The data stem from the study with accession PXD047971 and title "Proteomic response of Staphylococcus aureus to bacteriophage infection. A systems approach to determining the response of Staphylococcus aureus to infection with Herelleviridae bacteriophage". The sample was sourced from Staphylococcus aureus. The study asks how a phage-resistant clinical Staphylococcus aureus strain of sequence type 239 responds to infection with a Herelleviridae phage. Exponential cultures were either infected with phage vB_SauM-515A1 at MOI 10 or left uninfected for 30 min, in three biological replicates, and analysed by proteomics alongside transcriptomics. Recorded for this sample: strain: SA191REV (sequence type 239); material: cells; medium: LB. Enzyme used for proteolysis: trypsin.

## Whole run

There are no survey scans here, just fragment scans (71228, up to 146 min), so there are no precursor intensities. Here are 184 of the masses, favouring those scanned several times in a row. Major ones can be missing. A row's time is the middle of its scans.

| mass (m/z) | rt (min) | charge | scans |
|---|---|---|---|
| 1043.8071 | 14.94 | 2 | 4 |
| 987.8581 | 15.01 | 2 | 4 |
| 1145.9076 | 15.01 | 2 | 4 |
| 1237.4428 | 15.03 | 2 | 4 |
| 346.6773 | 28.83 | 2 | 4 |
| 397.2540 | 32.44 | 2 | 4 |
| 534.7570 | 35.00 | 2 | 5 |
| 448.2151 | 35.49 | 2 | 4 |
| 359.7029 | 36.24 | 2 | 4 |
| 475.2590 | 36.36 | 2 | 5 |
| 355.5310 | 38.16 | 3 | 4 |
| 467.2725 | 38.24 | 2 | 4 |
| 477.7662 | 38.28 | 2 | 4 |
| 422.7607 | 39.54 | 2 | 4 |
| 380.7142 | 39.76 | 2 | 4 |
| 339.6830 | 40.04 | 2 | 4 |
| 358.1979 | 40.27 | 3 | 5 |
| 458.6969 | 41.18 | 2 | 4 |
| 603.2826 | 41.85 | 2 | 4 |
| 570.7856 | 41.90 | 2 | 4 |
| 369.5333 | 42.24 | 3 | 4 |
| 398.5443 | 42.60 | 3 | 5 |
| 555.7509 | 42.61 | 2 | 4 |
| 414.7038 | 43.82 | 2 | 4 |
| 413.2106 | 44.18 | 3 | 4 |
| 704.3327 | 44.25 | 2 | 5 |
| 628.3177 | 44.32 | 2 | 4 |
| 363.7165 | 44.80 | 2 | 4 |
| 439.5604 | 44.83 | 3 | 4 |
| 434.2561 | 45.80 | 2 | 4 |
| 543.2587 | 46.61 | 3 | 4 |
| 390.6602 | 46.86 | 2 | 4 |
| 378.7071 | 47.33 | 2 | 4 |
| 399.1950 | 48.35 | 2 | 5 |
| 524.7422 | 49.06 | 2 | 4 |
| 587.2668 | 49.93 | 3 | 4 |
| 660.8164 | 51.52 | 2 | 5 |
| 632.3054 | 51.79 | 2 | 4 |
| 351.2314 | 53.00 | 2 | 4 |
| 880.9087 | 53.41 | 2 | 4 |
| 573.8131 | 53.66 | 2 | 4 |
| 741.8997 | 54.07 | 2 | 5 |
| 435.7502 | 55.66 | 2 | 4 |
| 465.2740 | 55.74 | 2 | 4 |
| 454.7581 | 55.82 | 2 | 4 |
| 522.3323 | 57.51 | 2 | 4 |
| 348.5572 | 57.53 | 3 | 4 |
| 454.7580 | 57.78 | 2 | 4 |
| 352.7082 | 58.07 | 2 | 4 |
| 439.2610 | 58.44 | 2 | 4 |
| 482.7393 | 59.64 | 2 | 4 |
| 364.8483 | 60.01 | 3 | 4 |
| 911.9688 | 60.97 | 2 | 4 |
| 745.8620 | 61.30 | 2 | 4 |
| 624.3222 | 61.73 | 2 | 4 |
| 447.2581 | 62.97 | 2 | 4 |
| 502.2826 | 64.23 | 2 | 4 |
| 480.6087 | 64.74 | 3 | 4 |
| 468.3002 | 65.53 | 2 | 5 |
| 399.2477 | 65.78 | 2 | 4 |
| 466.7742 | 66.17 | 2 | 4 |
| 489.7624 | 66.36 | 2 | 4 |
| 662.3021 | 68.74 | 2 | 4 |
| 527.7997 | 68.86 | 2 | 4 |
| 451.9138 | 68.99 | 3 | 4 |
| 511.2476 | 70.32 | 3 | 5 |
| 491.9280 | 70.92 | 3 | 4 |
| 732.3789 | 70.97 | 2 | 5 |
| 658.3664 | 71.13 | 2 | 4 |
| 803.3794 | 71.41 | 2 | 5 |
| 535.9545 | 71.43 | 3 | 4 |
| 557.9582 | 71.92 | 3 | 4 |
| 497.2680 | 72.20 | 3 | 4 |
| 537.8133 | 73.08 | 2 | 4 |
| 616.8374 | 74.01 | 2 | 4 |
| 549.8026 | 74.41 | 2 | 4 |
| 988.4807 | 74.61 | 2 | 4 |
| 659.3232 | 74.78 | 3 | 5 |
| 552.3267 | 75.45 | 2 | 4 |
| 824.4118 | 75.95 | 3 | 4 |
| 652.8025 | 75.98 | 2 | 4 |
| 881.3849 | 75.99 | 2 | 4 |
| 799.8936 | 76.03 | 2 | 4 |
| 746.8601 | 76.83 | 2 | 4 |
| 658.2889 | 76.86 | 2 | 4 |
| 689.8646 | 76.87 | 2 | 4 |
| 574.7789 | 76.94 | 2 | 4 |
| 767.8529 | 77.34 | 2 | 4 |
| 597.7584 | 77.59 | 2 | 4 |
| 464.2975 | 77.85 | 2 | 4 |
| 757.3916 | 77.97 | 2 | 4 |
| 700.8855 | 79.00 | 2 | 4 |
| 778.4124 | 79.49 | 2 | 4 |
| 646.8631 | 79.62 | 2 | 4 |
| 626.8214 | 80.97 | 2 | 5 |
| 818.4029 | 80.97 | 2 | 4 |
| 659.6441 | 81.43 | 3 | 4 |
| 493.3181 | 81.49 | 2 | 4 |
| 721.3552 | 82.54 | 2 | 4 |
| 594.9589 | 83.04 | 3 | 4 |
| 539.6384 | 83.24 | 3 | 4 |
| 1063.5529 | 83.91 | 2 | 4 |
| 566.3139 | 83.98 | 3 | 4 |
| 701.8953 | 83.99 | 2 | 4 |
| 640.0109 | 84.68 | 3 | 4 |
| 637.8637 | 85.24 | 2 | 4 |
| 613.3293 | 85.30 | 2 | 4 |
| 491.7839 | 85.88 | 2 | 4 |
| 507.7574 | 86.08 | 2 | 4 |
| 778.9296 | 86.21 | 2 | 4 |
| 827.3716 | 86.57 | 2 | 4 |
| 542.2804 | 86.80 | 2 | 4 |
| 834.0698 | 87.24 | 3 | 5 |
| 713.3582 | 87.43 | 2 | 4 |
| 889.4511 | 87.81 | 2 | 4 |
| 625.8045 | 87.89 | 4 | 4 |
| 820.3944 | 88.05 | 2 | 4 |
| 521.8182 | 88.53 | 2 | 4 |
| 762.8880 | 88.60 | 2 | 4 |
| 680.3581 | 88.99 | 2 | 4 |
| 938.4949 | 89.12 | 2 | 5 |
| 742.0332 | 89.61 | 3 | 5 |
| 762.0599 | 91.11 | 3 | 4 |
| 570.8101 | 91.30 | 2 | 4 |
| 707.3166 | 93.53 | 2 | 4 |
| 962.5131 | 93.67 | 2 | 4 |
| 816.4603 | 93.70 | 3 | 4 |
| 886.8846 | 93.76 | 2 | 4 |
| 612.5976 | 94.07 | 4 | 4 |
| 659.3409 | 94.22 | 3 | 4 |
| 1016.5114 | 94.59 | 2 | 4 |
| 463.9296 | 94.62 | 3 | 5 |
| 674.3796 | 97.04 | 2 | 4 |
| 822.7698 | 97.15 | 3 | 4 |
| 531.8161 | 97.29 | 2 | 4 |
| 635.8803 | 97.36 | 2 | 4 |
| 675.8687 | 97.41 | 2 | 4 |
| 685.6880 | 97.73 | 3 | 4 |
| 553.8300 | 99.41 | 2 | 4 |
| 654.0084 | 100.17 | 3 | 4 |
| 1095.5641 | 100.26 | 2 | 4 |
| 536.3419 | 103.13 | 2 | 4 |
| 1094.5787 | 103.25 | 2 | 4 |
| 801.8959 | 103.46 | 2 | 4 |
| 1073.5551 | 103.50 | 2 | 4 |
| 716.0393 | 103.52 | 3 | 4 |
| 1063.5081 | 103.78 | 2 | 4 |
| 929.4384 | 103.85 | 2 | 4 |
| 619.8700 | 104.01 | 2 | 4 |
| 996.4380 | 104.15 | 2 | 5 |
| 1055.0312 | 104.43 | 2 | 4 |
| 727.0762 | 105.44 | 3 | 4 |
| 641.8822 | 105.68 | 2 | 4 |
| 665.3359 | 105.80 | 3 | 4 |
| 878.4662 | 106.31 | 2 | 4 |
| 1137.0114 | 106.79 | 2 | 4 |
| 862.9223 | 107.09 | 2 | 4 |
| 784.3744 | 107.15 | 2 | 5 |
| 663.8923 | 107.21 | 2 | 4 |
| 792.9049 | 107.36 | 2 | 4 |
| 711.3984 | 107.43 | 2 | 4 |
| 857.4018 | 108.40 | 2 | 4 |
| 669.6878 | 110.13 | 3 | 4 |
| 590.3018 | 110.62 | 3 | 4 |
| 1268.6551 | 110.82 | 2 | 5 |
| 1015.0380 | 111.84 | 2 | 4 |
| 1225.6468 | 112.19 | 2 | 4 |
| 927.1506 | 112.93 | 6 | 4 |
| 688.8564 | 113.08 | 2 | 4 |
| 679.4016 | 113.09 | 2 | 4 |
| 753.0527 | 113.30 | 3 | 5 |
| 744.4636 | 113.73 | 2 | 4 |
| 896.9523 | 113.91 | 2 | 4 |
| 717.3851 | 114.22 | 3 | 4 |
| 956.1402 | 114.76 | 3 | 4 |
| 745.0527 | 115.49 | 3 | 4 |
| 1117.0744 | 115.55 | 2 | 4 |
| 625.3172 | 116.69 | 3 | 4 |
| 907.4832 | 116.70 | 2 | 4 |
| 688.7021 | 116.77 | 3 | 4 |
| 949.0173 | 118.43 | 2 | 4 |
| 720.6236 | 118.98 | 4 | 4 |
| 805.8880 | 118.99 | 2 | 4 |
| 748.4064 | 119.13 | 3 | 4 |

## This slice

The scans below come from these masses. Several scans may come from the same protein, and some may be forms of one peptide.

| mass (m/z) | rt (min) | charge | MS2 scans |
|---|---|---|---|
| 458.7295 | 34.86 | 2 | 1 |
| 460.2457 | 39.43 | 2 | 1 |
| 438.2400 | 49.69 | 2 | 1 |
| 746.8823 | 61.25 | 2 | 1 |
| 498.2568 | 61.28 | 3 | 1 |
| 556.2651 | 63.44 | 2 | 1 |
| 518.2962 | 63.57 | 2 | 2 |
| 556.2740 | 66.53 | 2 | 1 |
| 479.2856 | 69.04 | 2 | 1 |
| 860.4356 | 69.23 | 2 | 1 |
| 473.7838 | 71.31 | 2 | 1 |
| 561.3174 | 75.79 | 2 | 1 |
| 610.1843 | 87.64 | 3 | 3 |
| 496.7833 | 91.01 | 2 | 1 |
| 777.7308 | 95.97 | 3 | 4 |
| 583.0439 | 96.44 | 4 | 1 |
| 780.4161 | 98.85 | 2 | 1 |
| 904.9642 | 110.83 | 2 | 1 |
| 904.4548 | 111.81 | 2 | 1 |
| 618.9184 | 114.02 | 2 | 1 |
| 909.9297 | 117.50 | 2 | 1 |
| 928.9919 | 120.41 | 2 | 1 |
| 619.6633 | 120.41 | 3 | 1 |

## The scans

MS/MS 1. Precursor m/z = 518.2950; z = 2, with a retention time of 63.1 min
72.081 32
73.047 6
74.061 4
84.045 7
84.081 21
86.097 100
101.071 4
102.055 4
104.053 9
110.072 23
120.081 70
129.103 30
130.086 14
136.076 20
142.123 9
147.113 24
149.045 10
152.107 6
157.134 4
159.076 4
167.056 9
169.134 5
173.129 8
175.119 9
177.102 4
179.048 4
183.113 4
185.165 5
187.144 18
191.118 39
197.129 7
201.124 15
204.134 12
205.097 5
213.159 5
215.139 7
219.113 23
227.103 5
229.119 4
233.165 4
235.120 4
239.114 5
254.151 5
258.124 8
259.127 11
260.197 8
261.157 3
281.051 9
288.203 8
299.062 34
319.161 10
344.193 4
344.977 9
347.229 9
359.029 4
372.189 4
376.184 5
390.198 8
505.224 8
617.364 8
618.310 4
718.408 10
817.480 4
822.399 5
Peptide candidates:
1) AFVTGGGVSLK: 0.99
Annotation: {"Imm-L/I": 86.097, "Imm-F": 120.081, "a2": 191.118, "Imm-V": 72.081, "y1-H2O": 129.103, "y1": 147.113, "b2": 219.113, "Imm-K-NH3": 84.081, "internal VT": 201.124, "y1-NH3": 130.086, "y8": 718.408, "y3": 347.229, "y2": 260.197, "y7": 617.364, "internal VT-CO": 173.129, "internal VT-H2O": 183.113, "internal TG": 159.076, "Imm-T": 74.061, "y9": 817.480}

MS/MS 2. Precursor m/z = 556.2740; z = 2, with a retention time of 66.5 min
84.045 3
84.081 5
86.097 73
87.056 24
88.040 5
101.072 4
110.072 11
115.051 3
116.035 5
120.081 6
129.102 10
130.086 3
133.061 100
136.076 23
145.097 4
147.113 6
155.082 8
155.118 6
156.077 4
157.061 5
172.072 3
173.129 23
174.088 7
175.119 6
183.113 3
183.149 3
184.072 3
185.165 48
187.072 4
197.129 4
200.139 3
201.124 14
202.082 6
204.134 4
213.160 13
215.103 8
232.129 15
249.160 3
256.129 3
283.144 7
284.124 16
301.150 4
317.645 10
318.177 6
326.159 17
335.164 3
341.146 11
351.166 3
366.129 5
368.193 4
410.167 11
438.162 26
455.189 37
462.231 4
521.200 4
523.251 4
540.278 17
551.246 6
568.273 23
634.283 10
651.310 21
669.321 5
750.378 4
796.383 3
Peptide candidates:
1) NSISDYLNGK picked at isotope +1: 0.60
Annotation: {"Imm-L/I": 86.097, "a1": 87.056, "Imm-Y": 136.076, "y1-H2O": 129.102, "a2": 174.088, "y3": 318.177, "b2": 202.082, "y1": 147.113, "Imm-K-NH3": 84.081, "internal SDY": 366.129, "Imm-D": 88.040, "y2": 204.134, "y3-NH3": 301.150, "y1-NH3": 130.086, "b2-H2O": 184.072, "y7": 796.383}

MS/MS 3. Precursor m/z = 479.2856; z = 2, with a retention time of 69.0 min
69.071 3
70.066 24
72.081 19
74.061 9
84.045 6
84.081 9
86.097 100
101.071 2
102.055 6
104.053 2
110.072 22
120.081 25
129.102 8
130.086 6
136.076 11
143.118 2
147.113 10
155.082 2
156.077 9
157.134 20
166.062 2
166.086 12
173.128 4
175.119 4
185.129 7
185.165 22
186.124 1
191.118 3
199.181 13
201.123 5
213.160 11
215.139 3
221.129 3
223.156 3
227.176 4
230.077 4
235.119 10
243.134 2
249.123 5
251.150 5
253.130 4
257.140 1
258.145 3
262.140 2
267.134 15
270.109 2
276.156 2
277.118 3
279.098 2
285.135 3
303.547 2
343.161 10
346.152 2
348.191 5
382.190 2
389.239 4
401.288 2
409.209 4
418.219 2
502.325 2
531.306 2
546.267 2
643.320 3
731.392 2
Peptide candidates:
1) ILNDILEK: 0.75
Annotation: {"Imm-L/I": 86.097, "a2": 199.181, "y1": 147.113, "internal LND": 343.161, "Imm-K-NH3": 84.081, "y1-H2O": 129.102, "Imm-E": 102.055, "Imm-E-H2O": 84.045, "y1-NH3": 130.086, "b2": 227.176, "y3": 389.239, "y2-H2O": 258.145, "y6": 731.392, "y2": 276.156, "y4": 502.325}

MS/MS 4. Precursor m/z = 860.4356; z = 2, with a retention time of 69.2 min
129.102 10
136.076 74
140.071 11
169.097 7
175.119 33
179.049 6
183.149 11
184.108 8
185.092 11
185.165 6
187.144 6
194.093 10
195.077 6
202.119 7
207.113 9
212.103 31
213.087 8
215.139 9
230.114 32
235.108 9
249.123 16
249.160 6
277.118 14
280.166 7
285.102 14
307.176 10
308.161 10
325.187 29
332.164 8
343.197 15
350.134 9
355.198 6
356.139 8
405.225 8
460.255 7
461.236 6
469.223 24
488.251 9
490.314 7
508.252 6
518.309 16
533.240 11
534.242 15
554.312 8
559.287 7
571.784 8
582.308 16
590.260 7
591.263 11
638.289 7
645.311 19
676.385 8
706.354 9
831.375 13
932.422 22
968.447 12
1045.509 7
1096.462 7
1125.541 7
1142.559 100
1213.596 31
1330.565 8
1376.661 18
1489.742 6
Peptide candidates:
1) QTLYAPITGEHAFDR picked at isotope +1: 0.90
Annotation: {"y10": 1142.559, "Imm-Y": 136.076, "y1": 175.119, "b2": 230.114, "y11": 1213.596, "b2-H2O": 212.103, "b3-H2O": 325.187, "y8": 932.422, "y5": 645.311, "y12": 1376.661, "b3": 343.197, "y7": 831.375, "internal TL": 215.139, "b4-H2O": 488.251, "internal YA": 235.108, "internal YA-CO": 207.113, "b13-H2O++": 706.354, "y10++": 571.784, "b2-NH3": 213.087, "a2": 202.119, "b5-H2O": 559.287, "y10-NH3": 1125.541, "internal AP": 169.097, "y9": 1045.509, "y4": 508.252, "y13": 1489.742, "internal TL-CO": 187.144}

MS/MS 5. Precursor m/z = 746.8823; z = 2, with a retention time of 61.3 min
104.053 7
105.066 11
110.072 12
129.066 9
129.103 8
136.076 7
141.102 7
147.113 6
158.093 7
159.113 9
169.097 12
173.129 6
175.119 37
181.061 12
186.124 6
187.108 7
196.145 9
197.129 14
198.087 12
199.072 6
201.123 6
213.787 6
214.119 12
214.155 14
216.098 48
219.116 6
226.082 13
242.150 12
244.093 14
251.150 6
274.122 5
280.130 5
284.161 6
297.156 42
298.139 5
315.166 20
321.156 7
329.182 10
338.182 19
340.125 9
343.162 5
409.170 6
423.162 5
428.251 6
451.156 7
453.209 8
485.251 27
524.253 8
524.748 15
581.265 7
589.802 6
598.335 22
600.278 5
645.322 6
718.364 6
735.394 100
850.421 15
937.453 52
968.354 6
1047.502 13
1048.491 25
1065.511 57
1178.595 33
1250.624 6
Peptide candidates:
1) VSQIQSDHLFYR: 0.99
Annotation: {"y5": 735.394, "y8": 1065.511, "y7": 937.453, "internal SQ": 216.098, "b3-H2O": 297.156, "y1": 175.119, "y9": 1178.595, "y3": 485.251, "y8-NH3": 1048.491, "y4": 598.335, "b3": 315.166, "y2": 338.182, "y8-NH3++": 524.748, "y6": 850.421, "internal QI-CO": 214.155, "y8-H2O": 1047.502, "b2-H2O": 169.097, "Imm-H": 110.072, "internal SQ-H2O": 198.087, "internal QI": 242.150, "internal SQI": 329.182, "a2": 159.113, "internal SDH": 340.125, "internal SDHL": 453.209, "y8-H2O++": 524.253, "Imm-Y": 136.076, "y1-NH3": 158.093, "y2-NH3": 321.156, "b2": 187.108, "y9++": 589.802, "y10-NH3++": 645.322, "internal HL": 251.150, "b4": 428.251, "y5-NH3": 718.364, "b3-NH3": 298.139}

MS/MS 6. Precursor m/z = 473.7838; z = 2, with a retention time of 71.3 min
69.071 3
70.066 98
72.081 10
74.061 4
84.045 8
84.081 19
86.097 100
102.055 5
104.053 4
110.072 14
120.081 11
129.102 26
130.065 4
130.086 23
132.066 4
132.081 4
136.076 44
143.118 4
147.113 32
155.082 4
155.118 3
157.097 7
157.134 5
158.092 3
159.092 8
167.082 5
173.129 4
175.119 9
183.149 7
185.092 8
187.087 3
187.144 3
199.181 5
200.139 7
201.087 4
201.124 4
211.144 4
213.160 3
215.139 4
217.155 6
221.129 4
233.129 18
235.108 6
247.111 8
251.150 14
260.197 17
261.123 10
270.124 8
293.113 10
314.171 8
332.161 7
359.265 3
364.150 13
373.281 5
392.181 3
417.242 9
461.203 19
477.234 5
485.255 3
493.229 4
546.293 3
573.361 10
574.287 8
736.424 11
Peptide candidates:
1) LPYAEIIK: 0.98
Annotation: {"Imm-L/I": 86.097, "Imm-P": 70.066, "Imm-Y": 136.076, "y1": 147.113, "y1-H2O": 129.102, "y1-NH3": 130.086, "internal PYAE": 461.203, "Imm-K-NH3": 84.081, "internal PY-CO": 233.129, "y2": 260.197, "internal YAE": 364.150, "y6": 736.424, "y5": 573.361, "internal PY": 261.123, "y7++": 417.242, "internal AEI": 314.171, "b5": 574.287, "Imm-E-H2O": 84.045, "internal PYA": 332.161, "a2": 183.149, "internal YA": 235.108, "internal YAEI": 477.234, "y3": 373.281, "Imm-E": 102.055, "internal AE": 201.087, "b2": 211.144, "a5": 546.293}

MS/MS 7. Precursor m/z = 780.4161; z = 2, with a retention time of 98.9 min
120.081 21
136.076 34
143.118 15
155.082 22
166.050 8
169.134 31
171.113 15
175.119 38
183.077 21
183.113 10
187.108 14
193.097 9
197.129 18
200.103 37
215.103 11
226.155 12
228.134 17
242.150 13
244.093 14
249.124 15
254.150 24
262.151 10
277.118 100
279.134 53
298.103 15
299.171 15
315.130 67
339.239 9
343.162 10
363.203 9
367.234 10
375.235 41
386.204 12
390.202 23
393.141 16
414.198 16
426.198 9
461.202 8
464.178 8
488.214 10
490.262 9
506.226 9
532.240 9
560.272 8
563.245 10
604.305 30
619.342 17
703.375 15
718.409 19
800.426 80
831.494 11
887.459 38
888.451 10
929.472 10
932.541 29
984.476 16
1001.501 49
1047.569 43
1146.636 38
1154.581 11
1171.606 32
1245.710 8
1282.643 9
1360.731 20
Peptide candidates:
1) AQDVVDTLVTTIER: 0.99
Annotation: {"b3": 315.130, "y9": 1047.569, "y10": 1146.636, "y1": 175.119, "b2": 200.103, "y8": 932.541, "b2-NH3": 183.077, "y12": 1360.731, "y6": 718.409, "y5": 619.342, "b4": 414.198, "b3-NH3": 298.103, "a4": 386.204, "y7": 831.494, "internal QDV": 343.162, "y11": 1245.710}
Another precursor seems to contribute: LGGYDAVGPVLQGLNSPVNDLSR, 3+, precursor 781.08. Ions: b2 171.113, b3 228.134, y2 262.151, y3 375.235, y4 490.262, b5 506.226, y5 604.305, y6 703.375, y7 800.426, y8 887.459, b10 929.472, y9 1001.501, y11 1171.606

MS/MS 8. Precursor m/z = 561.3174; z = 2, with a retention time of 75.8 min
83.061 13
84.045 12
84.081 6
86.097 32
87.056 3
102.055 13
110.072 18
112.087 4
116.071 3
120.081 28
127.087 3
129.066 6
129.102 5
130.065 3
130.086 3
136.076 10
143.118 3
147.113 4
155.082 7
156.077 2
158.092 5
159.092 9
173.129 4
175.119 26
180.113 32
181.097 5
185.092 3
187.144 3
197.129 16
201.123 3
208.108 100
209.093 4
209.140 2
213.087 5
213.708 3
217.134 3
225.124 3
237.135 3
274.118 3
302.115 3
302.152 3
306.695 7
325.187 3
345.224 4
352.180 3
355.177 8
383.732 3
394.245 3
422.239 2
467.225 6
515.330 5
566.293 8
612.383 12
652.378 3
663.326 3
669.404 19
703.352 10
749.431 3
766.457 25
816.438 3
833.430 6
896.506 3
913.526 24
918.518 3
Peptide candidates: none found

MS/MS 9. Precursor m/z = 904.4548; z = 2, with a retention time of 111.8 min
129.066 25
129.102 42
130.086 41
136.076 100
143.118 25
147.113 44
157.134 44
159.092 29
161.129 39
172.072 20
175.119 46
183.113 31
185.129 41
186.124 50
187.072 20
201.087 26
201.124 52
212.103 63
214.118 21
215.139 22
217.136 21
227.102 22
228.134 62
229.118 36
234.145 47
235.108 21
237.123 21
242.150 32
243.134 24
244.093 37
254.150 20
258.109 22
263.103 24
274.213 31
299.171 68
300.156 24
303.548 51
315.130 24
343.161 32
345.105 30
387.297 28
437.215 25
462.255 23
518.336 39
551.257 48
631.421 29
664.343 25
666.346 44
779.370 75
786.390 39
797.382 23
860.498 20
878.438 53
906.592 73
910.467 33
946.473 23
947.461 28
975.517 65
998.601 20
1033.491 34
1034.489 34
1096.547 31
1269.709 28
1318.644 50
Peptide candidates:
1) ALNVNEAWLMGFDISK: 0.99
Annotation: {"y7-H2O": 779.370, "b3": 299.171, "y2": 234.145, "a2": 157.134, "y1": 147.113, "y6": 666.346, "y1-H2O": 129.102, "b2": 185.129, "y1-NH3": 130.086, "y8": 910.467, "internal VNE": 343.161, "y9": 1096.547, "Imm-W": 159.092, "internal NEA": 315.130, "y7": 797.382, "y4": 462.255}

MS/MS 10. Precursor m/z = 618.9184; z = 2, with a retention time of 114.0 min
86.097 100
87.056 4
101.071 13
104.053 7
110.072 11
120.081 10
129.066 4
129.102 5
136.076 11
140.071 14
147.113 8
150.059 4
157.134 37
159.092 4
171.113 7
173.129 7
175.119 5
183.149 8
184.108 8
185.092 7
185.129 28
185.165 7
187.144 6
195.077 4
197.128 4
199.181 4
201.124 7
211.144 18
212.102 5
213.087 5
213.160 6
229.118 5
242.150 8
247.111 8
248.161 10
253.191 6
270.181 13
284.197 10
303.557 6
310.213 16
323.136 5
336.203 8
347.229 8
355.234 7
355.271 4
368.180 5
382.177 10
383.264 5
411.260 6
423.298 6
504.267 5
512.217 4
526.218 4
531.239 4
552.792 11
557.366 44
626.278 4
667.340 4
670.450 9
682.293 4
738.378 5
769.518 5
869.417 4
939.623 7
Peptide candidates:
1) ALLGLVIPLVTK: 0.99
Annotation: {"Imm-L/I": 86.097, "y5": 557.366, "a2": 157.134, "b2": 185.129, "internal IP": 211.144, "internal VIP": 310.213, "internal GLV": 270.181, "internal LLG": 284.197, "y2": 248.161, "y6": 670.450, "y3": 347.229, "internal IP-CO": 183.149, "y1": 147.113, "internal LG": 171.113, "b4": 355.234, "internal VT": 201.124, "internal VT-CO": 173.129, "internal LV-CO": 185.165, "y9": 939.623, "internal LV": 213.160, "internal PLVT": 411.260, "internal LVIP": 423.298, "y7": 769.518, "y1-H2O": 129.102, "internal LGLV": 383.264}

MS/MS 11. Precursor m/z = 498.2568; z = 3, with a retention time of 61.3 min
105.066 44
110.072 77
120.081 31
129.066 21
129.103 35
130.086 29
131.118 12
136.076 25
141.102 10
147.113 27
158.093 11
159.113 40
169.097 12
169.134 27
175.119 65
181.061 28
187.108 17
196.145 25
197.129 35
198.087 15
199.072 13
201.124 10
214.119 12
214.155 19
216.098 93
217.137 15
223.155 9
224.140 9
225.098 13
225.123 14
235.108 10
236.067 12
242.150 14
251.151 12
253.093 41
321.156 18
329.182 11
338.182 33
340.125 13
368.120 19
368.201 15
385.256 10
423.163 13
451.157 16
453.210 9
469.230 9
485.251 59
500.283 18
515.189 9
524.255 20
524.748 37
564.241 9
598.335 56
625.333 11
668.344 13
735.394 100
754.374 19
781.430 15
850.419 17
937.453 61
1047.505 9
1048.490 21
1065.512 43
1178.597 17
Same neutral mass as scan 5, in a different charge state and at about the same time. The peaks in common include scan 5's y2, y3, y4, y5, y6, y7, y8 and y9.
Peptide candidates:
1) VSQIQSDHLFYR: 0.99
Annotation: {"y5": 735.394, "internal SQ": 216.098, "Imm-H": 110.072, "y1": 175.119, "y7": 937.453, "y3": 485.251, "y4": 598.335, "y8": 1065.512, "internal DH": 253.093, "a2": 159.113, "y8-NH3++": 524.748, "y2": 338.182, "Imm-F": 120.081, "Imm-Y": 136.076, "y8-NH3": 1048.490, "y8-H2O++": 524.255, "internal QI-CO": 214.155, "y2-NH3": 321.156, "y6": 850.419, "y9": 1178.597, "b2": 187.108, "y5++": 368.201, "internal SQ-H2O": 198.087, "internal QI": 242.150, "internal SDH": 340.125, "internal DH-CO": 225.098, "internal HL": 251.151, "b2-H2O": 169.097, "b6-H2O": 625.333, "y1-NH3": 158.093, "internal SQI": 329.182, "y8-H2O": 1047.505, "y7++": 469.230, "internal SDHL": 453.210, "internal HL-CO": 223.155}

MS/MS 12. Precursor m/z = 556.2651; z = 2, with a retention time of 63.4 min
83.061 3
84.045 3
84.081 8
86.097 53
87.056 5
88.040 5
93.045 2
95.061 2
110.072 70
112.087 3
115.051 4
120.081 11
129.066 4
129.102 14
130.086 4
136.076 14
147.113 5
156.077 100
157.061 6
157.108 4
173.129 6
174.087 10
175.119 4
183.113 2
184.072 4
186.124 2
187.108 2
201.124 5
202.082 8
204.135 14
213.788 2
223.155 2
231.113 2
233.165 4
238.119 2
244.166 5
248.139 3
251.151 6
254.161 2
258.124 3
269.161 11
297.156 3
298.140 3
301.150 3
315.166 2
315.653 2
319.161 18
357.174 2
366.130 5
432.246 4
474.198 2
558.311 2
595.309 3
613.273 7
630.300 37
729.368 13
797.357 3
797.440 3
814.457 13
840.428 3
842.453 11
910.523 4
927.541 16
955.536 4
Peptide candidates:
1) NSISDYLN(+0.98)GK: 0.99
Annotation: {"Imm-L/I": 86.097, "y3": 319.161, "y1-H2O": 129.102, "y2": 204.135, "Imm-Y": 136.076, "a2": 174.087, "Imm-K-NH3": 84.081, "b2": 202.082, "a1": 87.056, "y1": 147.113, "Imm-D": 88.040, "internal SDY": 366.130, "y4": 432.246, "b2-H2O": 184.072, "y1-NH3": 130.086, "y5": 595.309, "y3-H2O": 301.150, "b3-NH3": 298.140, "b3-H2O": 297.156, "y2-H2O": 186.124, "b3": 315.166, "y2-NH3": 187.108}

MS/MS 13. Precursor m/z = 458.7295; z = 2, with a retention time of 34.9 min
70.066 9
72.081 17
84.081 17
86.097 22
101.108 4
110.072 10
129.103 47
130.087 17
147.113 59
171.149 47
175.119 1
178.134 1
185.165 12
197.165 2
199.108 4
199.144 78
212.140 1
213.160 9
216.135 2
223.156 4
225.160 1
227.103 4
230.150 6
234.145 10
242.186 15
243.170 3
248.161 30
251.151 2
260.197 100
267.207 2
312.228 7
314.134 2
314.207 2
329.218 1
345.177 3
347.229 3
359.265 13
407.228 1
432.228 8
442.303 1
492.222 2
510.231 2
Peptide candidates:
1) HIDGSPYK: 0.90
Annotation: {"y1": 147.113, "y1-H2O": 129.103, "Imm-L/I": 86.097, "Imm-K-NH3": 84.081, "y1-NH3": 130.087, "Imm-H": 110.072, "Imm-P": 70.066, "a2": 223.156, "Imm-K": 101.108, "b2": 251.151, "b5": 510.231, "b5-H2O": 492.222, "y3": 407.228}

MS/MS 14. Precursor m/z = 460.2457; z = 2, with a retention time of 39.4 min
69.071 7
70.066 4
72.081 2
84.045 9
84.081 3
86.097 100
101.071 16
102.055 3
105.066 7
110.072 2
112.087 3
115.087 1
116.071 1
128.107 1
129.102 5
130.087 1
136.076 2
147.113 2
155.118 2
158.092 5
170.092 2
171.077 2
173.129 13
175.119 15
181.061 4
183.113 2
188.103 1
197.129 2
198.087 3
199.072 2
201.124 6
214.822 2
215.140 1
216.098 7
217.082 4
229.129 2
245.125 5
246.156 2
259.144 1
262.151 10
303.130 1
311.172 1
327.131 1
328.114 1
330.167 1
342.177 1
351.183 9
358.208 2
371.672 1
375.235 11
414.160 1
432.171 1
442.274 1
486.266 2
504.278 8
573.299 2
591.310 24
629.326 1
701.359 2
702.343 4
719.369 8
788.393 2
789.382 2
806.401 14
Peptide candidates:
1) ISQSELSR: 0.99
Annotation: {"Imm-L/I": 86.097, "y5": 591.310, "Imm-Q": 101.071, "y1": 175.119, "y7": 806.401, "a2": 173.129, "y3": 375.235, "y2": 262.151, "y6-H2O++": 351.183, "Imm-E-H2O": 84.045, "y6": 719.369, "y4": 504.278, "internal SQ": 216.098, "b2": 201.124, "y2-NH3": 245.125, "y1-NH3": 158.092, "y6-NH3": 702.343, "internal SE": 217.082, "internal SQ-H2O": 198.087, "Imm-R-NH3": 112.087, "Imm-E": 102.055, "y7-H2O": 788.393, "internal SE-H2O": 199.072, "y3-NH3": 358.208, "y4-H2O": 486.266, "y6-H2O": 701.359, "b2-H2O": 183.113, "y5-H2O": 573.299, "internal SQ-CO": 188.103, "internal SQSE": 432.171, "b3-H2O": 311.172, "internal SQS": 303.130, "internal SEL": 330.167}

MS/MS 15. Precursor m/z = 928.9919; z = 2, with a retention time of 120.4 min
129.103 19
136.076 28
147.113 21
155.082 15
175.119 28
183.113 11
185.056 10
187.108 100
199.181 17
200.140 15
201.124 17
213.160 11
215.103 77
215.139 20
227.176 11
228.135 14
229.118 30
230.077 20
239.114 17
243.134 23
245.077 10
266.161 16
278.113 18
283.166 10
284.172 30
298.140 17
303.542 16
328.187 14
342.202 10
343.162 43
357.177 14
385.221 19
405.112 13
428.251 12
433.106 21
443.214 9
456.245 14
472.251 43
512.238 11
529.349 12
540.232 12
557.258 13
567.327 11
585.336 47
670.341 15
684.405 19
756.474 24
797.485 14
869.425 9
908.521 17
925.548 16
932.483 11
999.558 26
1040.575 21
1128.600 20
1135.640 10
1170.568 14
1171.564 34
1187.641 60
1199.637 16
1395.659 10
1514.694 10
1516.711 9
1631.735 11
Peptide candidates:
1) DVLDNIFDQLVLSTHK: 0.99
Annotation: {"a2": 187.108, "b2": 215.103, "y10": 1187.641, "y5": 585.336, "internal LDN": 343.162, "y4": 472.251, "y2": 284.172, "internal LD": 229.118, "y1": 147.113, "y9": 1040.575, "internal DN": 230.077, "y6": 684.405, "y1-H2O": 129.103, "y3": 385.221, "internal TH": 239.114, "y8-NH3": 908.521, "internal LS": 201.124, "y2-H2O": 266.161, "y8": 925.548, "internal NI-CO": 200.140, "b6": 670.341, "internal LDNI": 456.245, "internal NI": 228.135, "b3": 328.187, "y7": 797.485, "internal DQL": 357.177, "b5": 557.258, "b5-NH3": 540.232, "y5-H2O": 567.327, "internal VL": 213.160, "internal LS-H2O": 183.113, "b4": 443.214}

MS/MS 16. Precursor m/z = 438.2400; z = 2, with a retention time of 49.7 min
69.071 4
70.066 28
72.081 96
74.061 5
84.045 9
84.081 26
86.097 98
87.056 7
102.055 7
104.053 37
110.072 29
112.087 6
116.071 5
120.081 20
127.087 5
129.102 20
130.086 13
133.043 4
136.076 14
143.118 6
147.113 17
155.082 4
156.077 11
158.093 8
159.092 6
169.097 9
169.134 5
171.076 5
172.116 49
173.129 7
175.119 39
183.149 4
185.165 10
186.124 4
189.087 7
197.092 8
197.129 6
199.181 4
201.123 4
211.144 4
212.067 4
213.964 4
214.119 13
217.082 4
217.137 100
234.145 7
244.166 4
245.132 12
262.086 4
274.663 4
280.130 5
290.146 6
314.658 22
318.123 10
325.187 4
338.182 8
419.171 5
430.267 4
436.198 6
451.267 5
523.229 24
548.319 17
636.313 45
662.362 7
Peptide candidates:
1) VNNPLYR: 0.99
Annotation: {"Imm-L/I": 86.097, "Imm-V": 72.081, "y1": 175.119, "Imm-P": 70.066, "y4": 548.319, "Imm-Y": 136.076, "b2": 214.119, "y1-NH3": 158.093, "y2": 338.182, "b2-NH3": 197.092, "Imm-N": 87.056, "y5": 662.362, "Imm-R-NH3": 112.087, "y3": 451.267, "y4++": 274.663, "internal NPL": 325.187, "a2": 186.124}

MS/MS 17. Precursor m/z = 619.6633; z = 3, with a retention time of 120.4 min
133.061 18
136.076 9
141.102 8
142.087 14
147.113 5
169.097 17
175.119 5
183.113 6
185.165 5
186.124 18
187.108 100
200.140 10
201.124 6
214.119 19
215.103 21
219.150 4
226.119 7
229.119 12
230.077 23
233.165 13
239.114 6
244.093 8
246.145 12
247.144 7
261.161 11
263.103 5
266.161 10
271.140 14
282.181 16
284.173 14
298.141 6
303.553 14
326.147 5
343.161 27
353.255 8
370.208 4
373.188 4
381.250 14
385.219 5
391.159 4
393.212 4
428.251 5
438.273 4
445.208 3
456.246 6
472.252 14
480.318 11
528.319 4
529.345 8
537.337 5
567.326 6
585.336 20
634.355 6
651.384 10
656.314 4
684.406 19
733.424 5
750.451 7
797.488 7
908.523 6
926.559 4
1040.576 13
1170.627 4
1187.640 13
Same neutral mass as scan 15, in a different charge state and at about the same time. Recurring here: scan 15's y2, y3, y4, y5, y6, y7, y9 and y10.
Peptide candidates:
1) DVLDNIFDQLVLSTHK: 0.99
Annotation: {"a2": 187.108, "internal LDN": 343.161, "b2": 215.103, "y5": 585.336, "y6": 684.406, "y4": 472.252, "y2": 284.173, "y10": 1187.640, "y9": 1040.576, "y2-H2O": 266.161, "y7": 797.488, "internal LDNI": 456.246, "y5-H2O": 567.326, "y8-NH3": 908.523, "y3": 385.219, "y1": 147.113, "internal STH": 326.147, "internal FDQ": 391.159, "y10-NH3": 1170.627}

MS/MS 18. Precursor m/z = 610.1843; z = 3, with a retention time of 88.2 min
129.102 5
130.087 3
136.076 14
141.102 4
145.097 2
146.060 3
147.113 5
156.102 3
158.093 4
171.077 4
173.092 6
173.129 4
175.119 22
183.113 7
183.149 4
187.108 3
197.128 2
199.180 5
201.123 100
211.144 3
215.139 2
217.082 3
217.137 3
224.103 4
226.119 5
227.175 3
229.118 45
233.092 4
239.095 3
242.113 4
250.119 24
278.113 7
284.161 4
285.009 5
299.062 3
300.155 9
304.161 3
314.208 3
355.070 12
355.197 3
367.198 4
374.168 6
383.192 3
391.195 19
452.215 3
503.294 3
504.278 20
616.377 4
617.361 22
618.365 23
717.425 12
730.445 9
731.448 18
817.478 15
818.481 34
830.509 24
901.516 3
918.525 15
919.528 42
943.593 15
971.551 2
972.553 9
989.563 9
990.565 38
Peptide candidates: unassigned
Part of the spectrum fits: DLATSLIISER, 2+, precursor 609.34. Ions: y1 175.119, b2 229.118, b3 300.155, y2 304.161, y3 391.195, y4 504.278, y5 617.361, y6 730.445, y7 817.478, y8 918.525, y9 989.563

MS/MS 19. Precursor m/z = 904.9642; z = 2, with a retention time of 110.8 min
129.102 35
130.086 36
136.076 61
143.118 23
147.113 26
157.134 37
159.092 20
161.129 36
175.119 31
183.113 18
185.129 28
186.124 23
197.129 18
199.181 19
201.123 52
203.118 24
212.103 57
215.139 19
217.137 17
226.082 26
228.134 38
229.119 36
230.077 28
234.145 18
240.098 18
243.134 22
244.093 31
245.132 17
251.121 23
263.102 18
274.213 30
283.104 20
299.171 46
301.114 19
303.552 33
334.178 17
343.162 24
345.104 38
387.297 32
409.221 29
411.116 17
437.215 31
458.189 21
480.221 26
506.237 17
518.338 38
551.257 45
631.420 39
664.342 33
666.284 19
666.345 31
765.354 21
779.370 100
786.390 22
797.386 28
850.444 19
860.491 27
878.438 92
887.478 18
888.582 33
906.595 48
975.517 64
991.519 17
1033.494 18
Peptide candidates:
1) ALNVNEAWLMGFDISK picked at isotope +1: 0.50
Annotation: {"y7-H2O": 779.370, "b3": 299.171, "a2": 157.134, "y1-NH3": 130.086, "y1-H2O": 129.102, "y6": 666.345, "b2": 185.129, "y7": 797.386, "y1": 147.113, "Imm-W": 159.092, "y2": 234.145}

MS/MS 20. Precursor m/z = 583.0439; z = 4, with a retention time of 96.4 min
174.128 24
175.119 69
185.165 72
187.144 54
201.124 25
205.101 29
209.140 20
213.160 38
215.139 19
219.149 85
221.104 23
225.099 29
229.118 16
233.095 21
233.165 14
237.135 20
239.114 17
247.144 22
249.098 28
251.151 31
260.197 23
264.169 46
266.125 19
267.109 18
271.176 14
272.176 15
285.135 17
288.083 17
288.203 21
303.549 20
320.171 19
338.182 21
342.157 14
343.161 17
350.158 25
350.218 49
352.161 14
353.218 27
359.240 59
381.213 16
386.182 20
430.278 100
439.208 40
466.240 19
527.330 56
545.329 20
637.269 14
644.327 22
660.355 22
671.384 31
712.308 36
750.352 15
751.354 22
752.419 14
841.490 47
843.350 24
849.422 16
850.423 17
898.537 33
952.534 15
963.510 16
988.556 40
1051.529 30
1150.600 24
Peptide candidates:
1) ISHQMDMLFTHFGISGPAALR: 0.99
Annotation: {"y4": 430.278, "y1": 175.119, "y3": 359.240, "y5": 527.330, "y9": 841.490, "y5++": 264.169, "y10": 988.556, "b6": 712.308, "y7": 671.384, "internal PAAL": 353.218, "b2": 201.124, "b7": 843.350, "b3": 338.182, "y2": 288.203, "internal FTH": 386.182, "b3-H2O": 320.171, "b4": 466.240, "internal HFG": 342.157, "y2-NH3": 271.176}
Another precursor seems to contribute: FVVIHVDYIDGDILK, 3+, precursor 582.65. Ions: b2 247.144, y2 260.197, y5 545.329, y6 660.355, y9 1051.529, y10 1150.600

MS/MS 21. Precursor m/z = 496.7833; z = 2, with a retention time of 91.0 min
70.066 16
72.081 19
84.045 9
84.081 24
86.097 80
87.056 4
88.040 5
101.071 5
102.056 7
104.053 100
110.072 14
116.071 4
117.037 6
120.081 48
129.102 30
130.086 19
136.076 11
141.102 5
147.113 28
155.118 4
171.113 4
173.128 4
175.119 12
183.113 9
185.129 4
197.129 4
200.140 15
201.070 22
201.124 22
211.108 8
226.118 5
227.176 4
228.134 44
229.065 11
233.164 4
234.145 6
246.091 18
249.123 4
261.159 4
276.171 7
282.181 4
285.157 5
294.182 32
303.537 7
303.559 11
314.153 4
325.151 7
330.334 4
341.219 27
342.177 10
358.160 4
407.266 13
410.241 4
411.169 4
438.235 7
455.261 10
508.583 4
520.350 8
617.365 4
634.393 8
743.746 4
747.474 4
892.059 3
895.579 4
Peptide candidates:
1) MNLNLIFK: 0.99
Annotation: {"Imm-M": 104.053, "Imm-L/I": 86.097, "Imm-F": 120.081, "internal NL": 228.134, "y2": 294.182, "y1-H2O": 129.102, "y1": 147.113, "internal LNL": 341.219, "Imm-K-NH3": 84.081, "y1-NH3": 130.086, "b2": 246.091, "internal NL-CO": 200.140, "y3": 407.266, "b2-NH3": 229.065, "internal NLNL": 455.261, "internal NLN": 342.177, "y4": 520.350, "y5": 634.393, "y2-H2O": 276.171, "y6": 747.474, "internal IF": 261.159, "Imm-N": 87.056, "internal IF-CO": 233.164, "internal LI": 227.176, "y5-NH3": 617.365}

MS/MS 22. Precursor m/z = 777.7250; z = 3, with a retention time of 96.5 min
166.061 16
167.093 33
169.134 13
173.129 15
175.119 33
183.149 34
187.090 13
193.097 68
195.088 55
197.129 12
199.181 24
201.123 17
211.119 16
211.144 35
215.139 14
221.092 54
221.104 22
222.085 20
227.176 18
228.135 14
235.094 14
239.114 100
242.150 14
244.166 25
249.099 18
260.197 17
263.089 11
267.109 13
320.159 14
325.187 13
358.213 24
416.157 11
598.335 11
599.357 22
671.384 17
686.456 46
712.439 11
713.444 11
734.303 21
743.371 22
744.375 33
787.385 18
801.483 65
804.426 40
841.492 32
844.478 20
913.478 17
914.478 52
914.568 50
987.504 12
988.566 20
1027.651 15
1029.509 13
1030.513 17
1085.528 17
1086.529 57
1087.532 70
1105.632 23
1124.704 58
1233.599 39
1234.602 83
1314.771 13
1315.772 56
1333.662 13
Peptide candidates:
1) ISHQMDMLFTHFGISGPAALR picked at isotope +2: 0.65
Annotation: {"y1": 175.119, "y9": 841.492, "y10": 988.566, "y7": 671.384, "b2": 201.123, "a2": 173.129}

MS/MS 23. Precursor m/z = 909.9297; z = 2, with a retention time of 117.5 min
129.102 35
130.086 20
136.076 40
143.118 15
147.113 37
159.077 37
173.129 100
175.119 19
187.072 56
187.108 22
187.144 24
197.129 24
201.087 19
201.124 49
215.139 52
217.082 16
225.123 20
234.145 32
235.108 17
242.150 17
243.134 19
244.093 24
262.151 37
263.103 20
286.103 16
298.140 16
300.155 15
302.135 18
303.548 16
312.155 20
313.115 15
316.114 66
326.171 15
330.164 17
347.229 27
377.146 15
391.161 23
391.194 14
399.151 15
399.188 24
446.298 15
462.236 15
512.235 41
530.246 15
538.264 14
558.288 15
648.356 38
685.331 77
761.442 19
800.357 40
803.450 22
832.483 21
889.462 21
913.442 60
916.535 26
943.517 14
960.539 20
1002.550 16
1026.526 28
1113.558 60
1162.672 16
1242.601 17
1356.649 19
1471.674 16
Peptide candidates:
1) SIFDNESIIDFFESR: 0.99
Annotation: {"a2": 173.129, "y5": 685.331, "y9": 1113.558, "y7": 913.442, "b2": 201.124, "y6": 800.357, "y2": 262.151, "y8": 1026.526, "internal ESI-H2O": 312.155, "y1": 175.119, "y11": 1356.649, "y10": 1242.601, "internal ESI": 330.164, "y12": 1471.674, "internal FDN": 377.146, "y3": 391.194, "y4": 538.264}

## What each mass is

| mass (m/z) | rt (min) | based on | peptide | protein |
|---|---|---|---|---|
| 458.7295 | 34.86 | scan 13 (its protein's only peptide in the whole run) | HIDGSPYK | SAV1122 (rests on one peptide) |
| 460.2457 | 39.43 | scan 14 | ISQSELSR | Helix-turn-helix domain-containing protein (A0A0C6EXP0) |
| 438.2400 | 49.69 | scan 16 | VNNPLYR | Siderophore biosynthesis protein (A0AB74Q519) |
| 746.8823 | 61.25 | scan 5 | VSQIQSDHLFYR | purD |
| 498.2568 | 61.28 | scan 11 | VSQIQSDHLFYR | purD |
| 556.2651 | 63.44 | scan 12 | NSISDYLN(+0.98)GK | Helix-turn-helix domain-containing protein (A0A0C6EXP0) |
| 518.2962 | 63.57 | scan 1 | AFVTGGGVSLK | NAD(FAD)-utilizing dehydrogenase (A0A811I6Q7) |
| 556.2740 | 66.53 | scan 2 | NSISDYLNGK picked at isotope +1 (uncertain) | Helix-turn-helix domain-containing protein (A0A0C6EXP0), if the peptide is right |
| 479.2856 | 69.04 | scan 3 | ILNDILEK (uncertain) | Siderophore biosynthesis protein (A0AB74Q519), if the peptide is right |
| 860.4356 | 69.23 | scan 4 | QTLYAPITGEHAFDR picked at isotope +1 | Siderophore biosynthesis protein (A0AB74Q519) |
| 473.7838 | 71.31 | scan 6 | LPYAEIIK | NAD(FAD)-utilizing dehydrogenase (A0A811I6Q7) |
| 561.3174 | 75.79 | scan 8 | unassigned | - |
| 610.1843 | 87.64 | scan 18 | unassigned | - |
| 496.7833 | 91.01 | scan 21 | MNLNLIFK | Siderophore biosynthesis protein (A0AB74Q519) |
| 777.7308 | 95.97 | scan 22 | ISHQMDMLFTHFGISGPAALR picked at isotope +2 (uncertain) | NAD(FAD)-utilizing dehydrogenase (A0A811I6Q7), if the peptide is right |
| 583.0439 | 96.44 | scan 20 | ISHQMDMLFTHFGISGPAALR | NAD(FAD)-utilizing dehydrogenase (A0A811I6Q7) |
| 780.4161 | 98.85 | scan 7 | AQDVVDTLVTTIER | NAD(FAD)-utilizing dehydrogenase (A0A811I6Q7) |
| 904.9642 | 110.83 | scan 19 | ALNVNEAWLMGFDISK picked at isotope +1 (uncertain) | Helix-turn-helix domain-containing protein (A0A0C6EXP0), if the peptide is right |
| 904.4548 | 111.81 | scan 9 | ALNVNEAWLMGFDISK | Helix-turn-helix domain-containing protein (A0A0C6EXP0) |
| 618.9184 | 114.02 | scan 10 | ALLGLVIPLVTK | Siderophore biosynthesis protein (A0AB74Q519) |
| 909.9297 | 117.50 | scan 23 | SIFDNESIIDFFESR | NAD(FAD)-utilizing dehydrogenase (A0A811I6Q7) |
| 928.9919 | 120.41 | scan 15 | DVLDNIFDQLVLSTHK | Siderophore biosynthesis protein (A0AB74Q519) |
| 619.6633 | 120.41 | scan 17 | DVLDNIFDQLVLSTHK | Siderophore biosynthesis protein (A0AB74Q519) |

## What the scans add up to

- Scans 1, 6, 7, 20 and 23: 5 peptides of NAD(FAD)-utilizing dehydrogenase (SAMEA70146418_02309, A0A811I6Q7). These scans cover residues 54-61, 75-89, 108-121, 229-249 and 356-366 of its 440 residues. Scan 22 may belong here too.
- Scans 4, 10, 15, 16, 17 and 21: 5 peptides of Siderophore biosynthesis protein (iucC_3, A0AB74Q519). These scans cover residues 1-8, 95-109, 477-488, 591-606 and 649-655 of its 658 residues. Scan 3 may belong here too.
- Scans 9, 12 and 14: 3 peptides of Helix-turn-helix domain-containing protein (G6Y24_09610, A0A0C6EXP0). These scans cover residues 17-24, 31-40 and 54-69 of its 238 residues. Scans 2 and 19 may belong here too.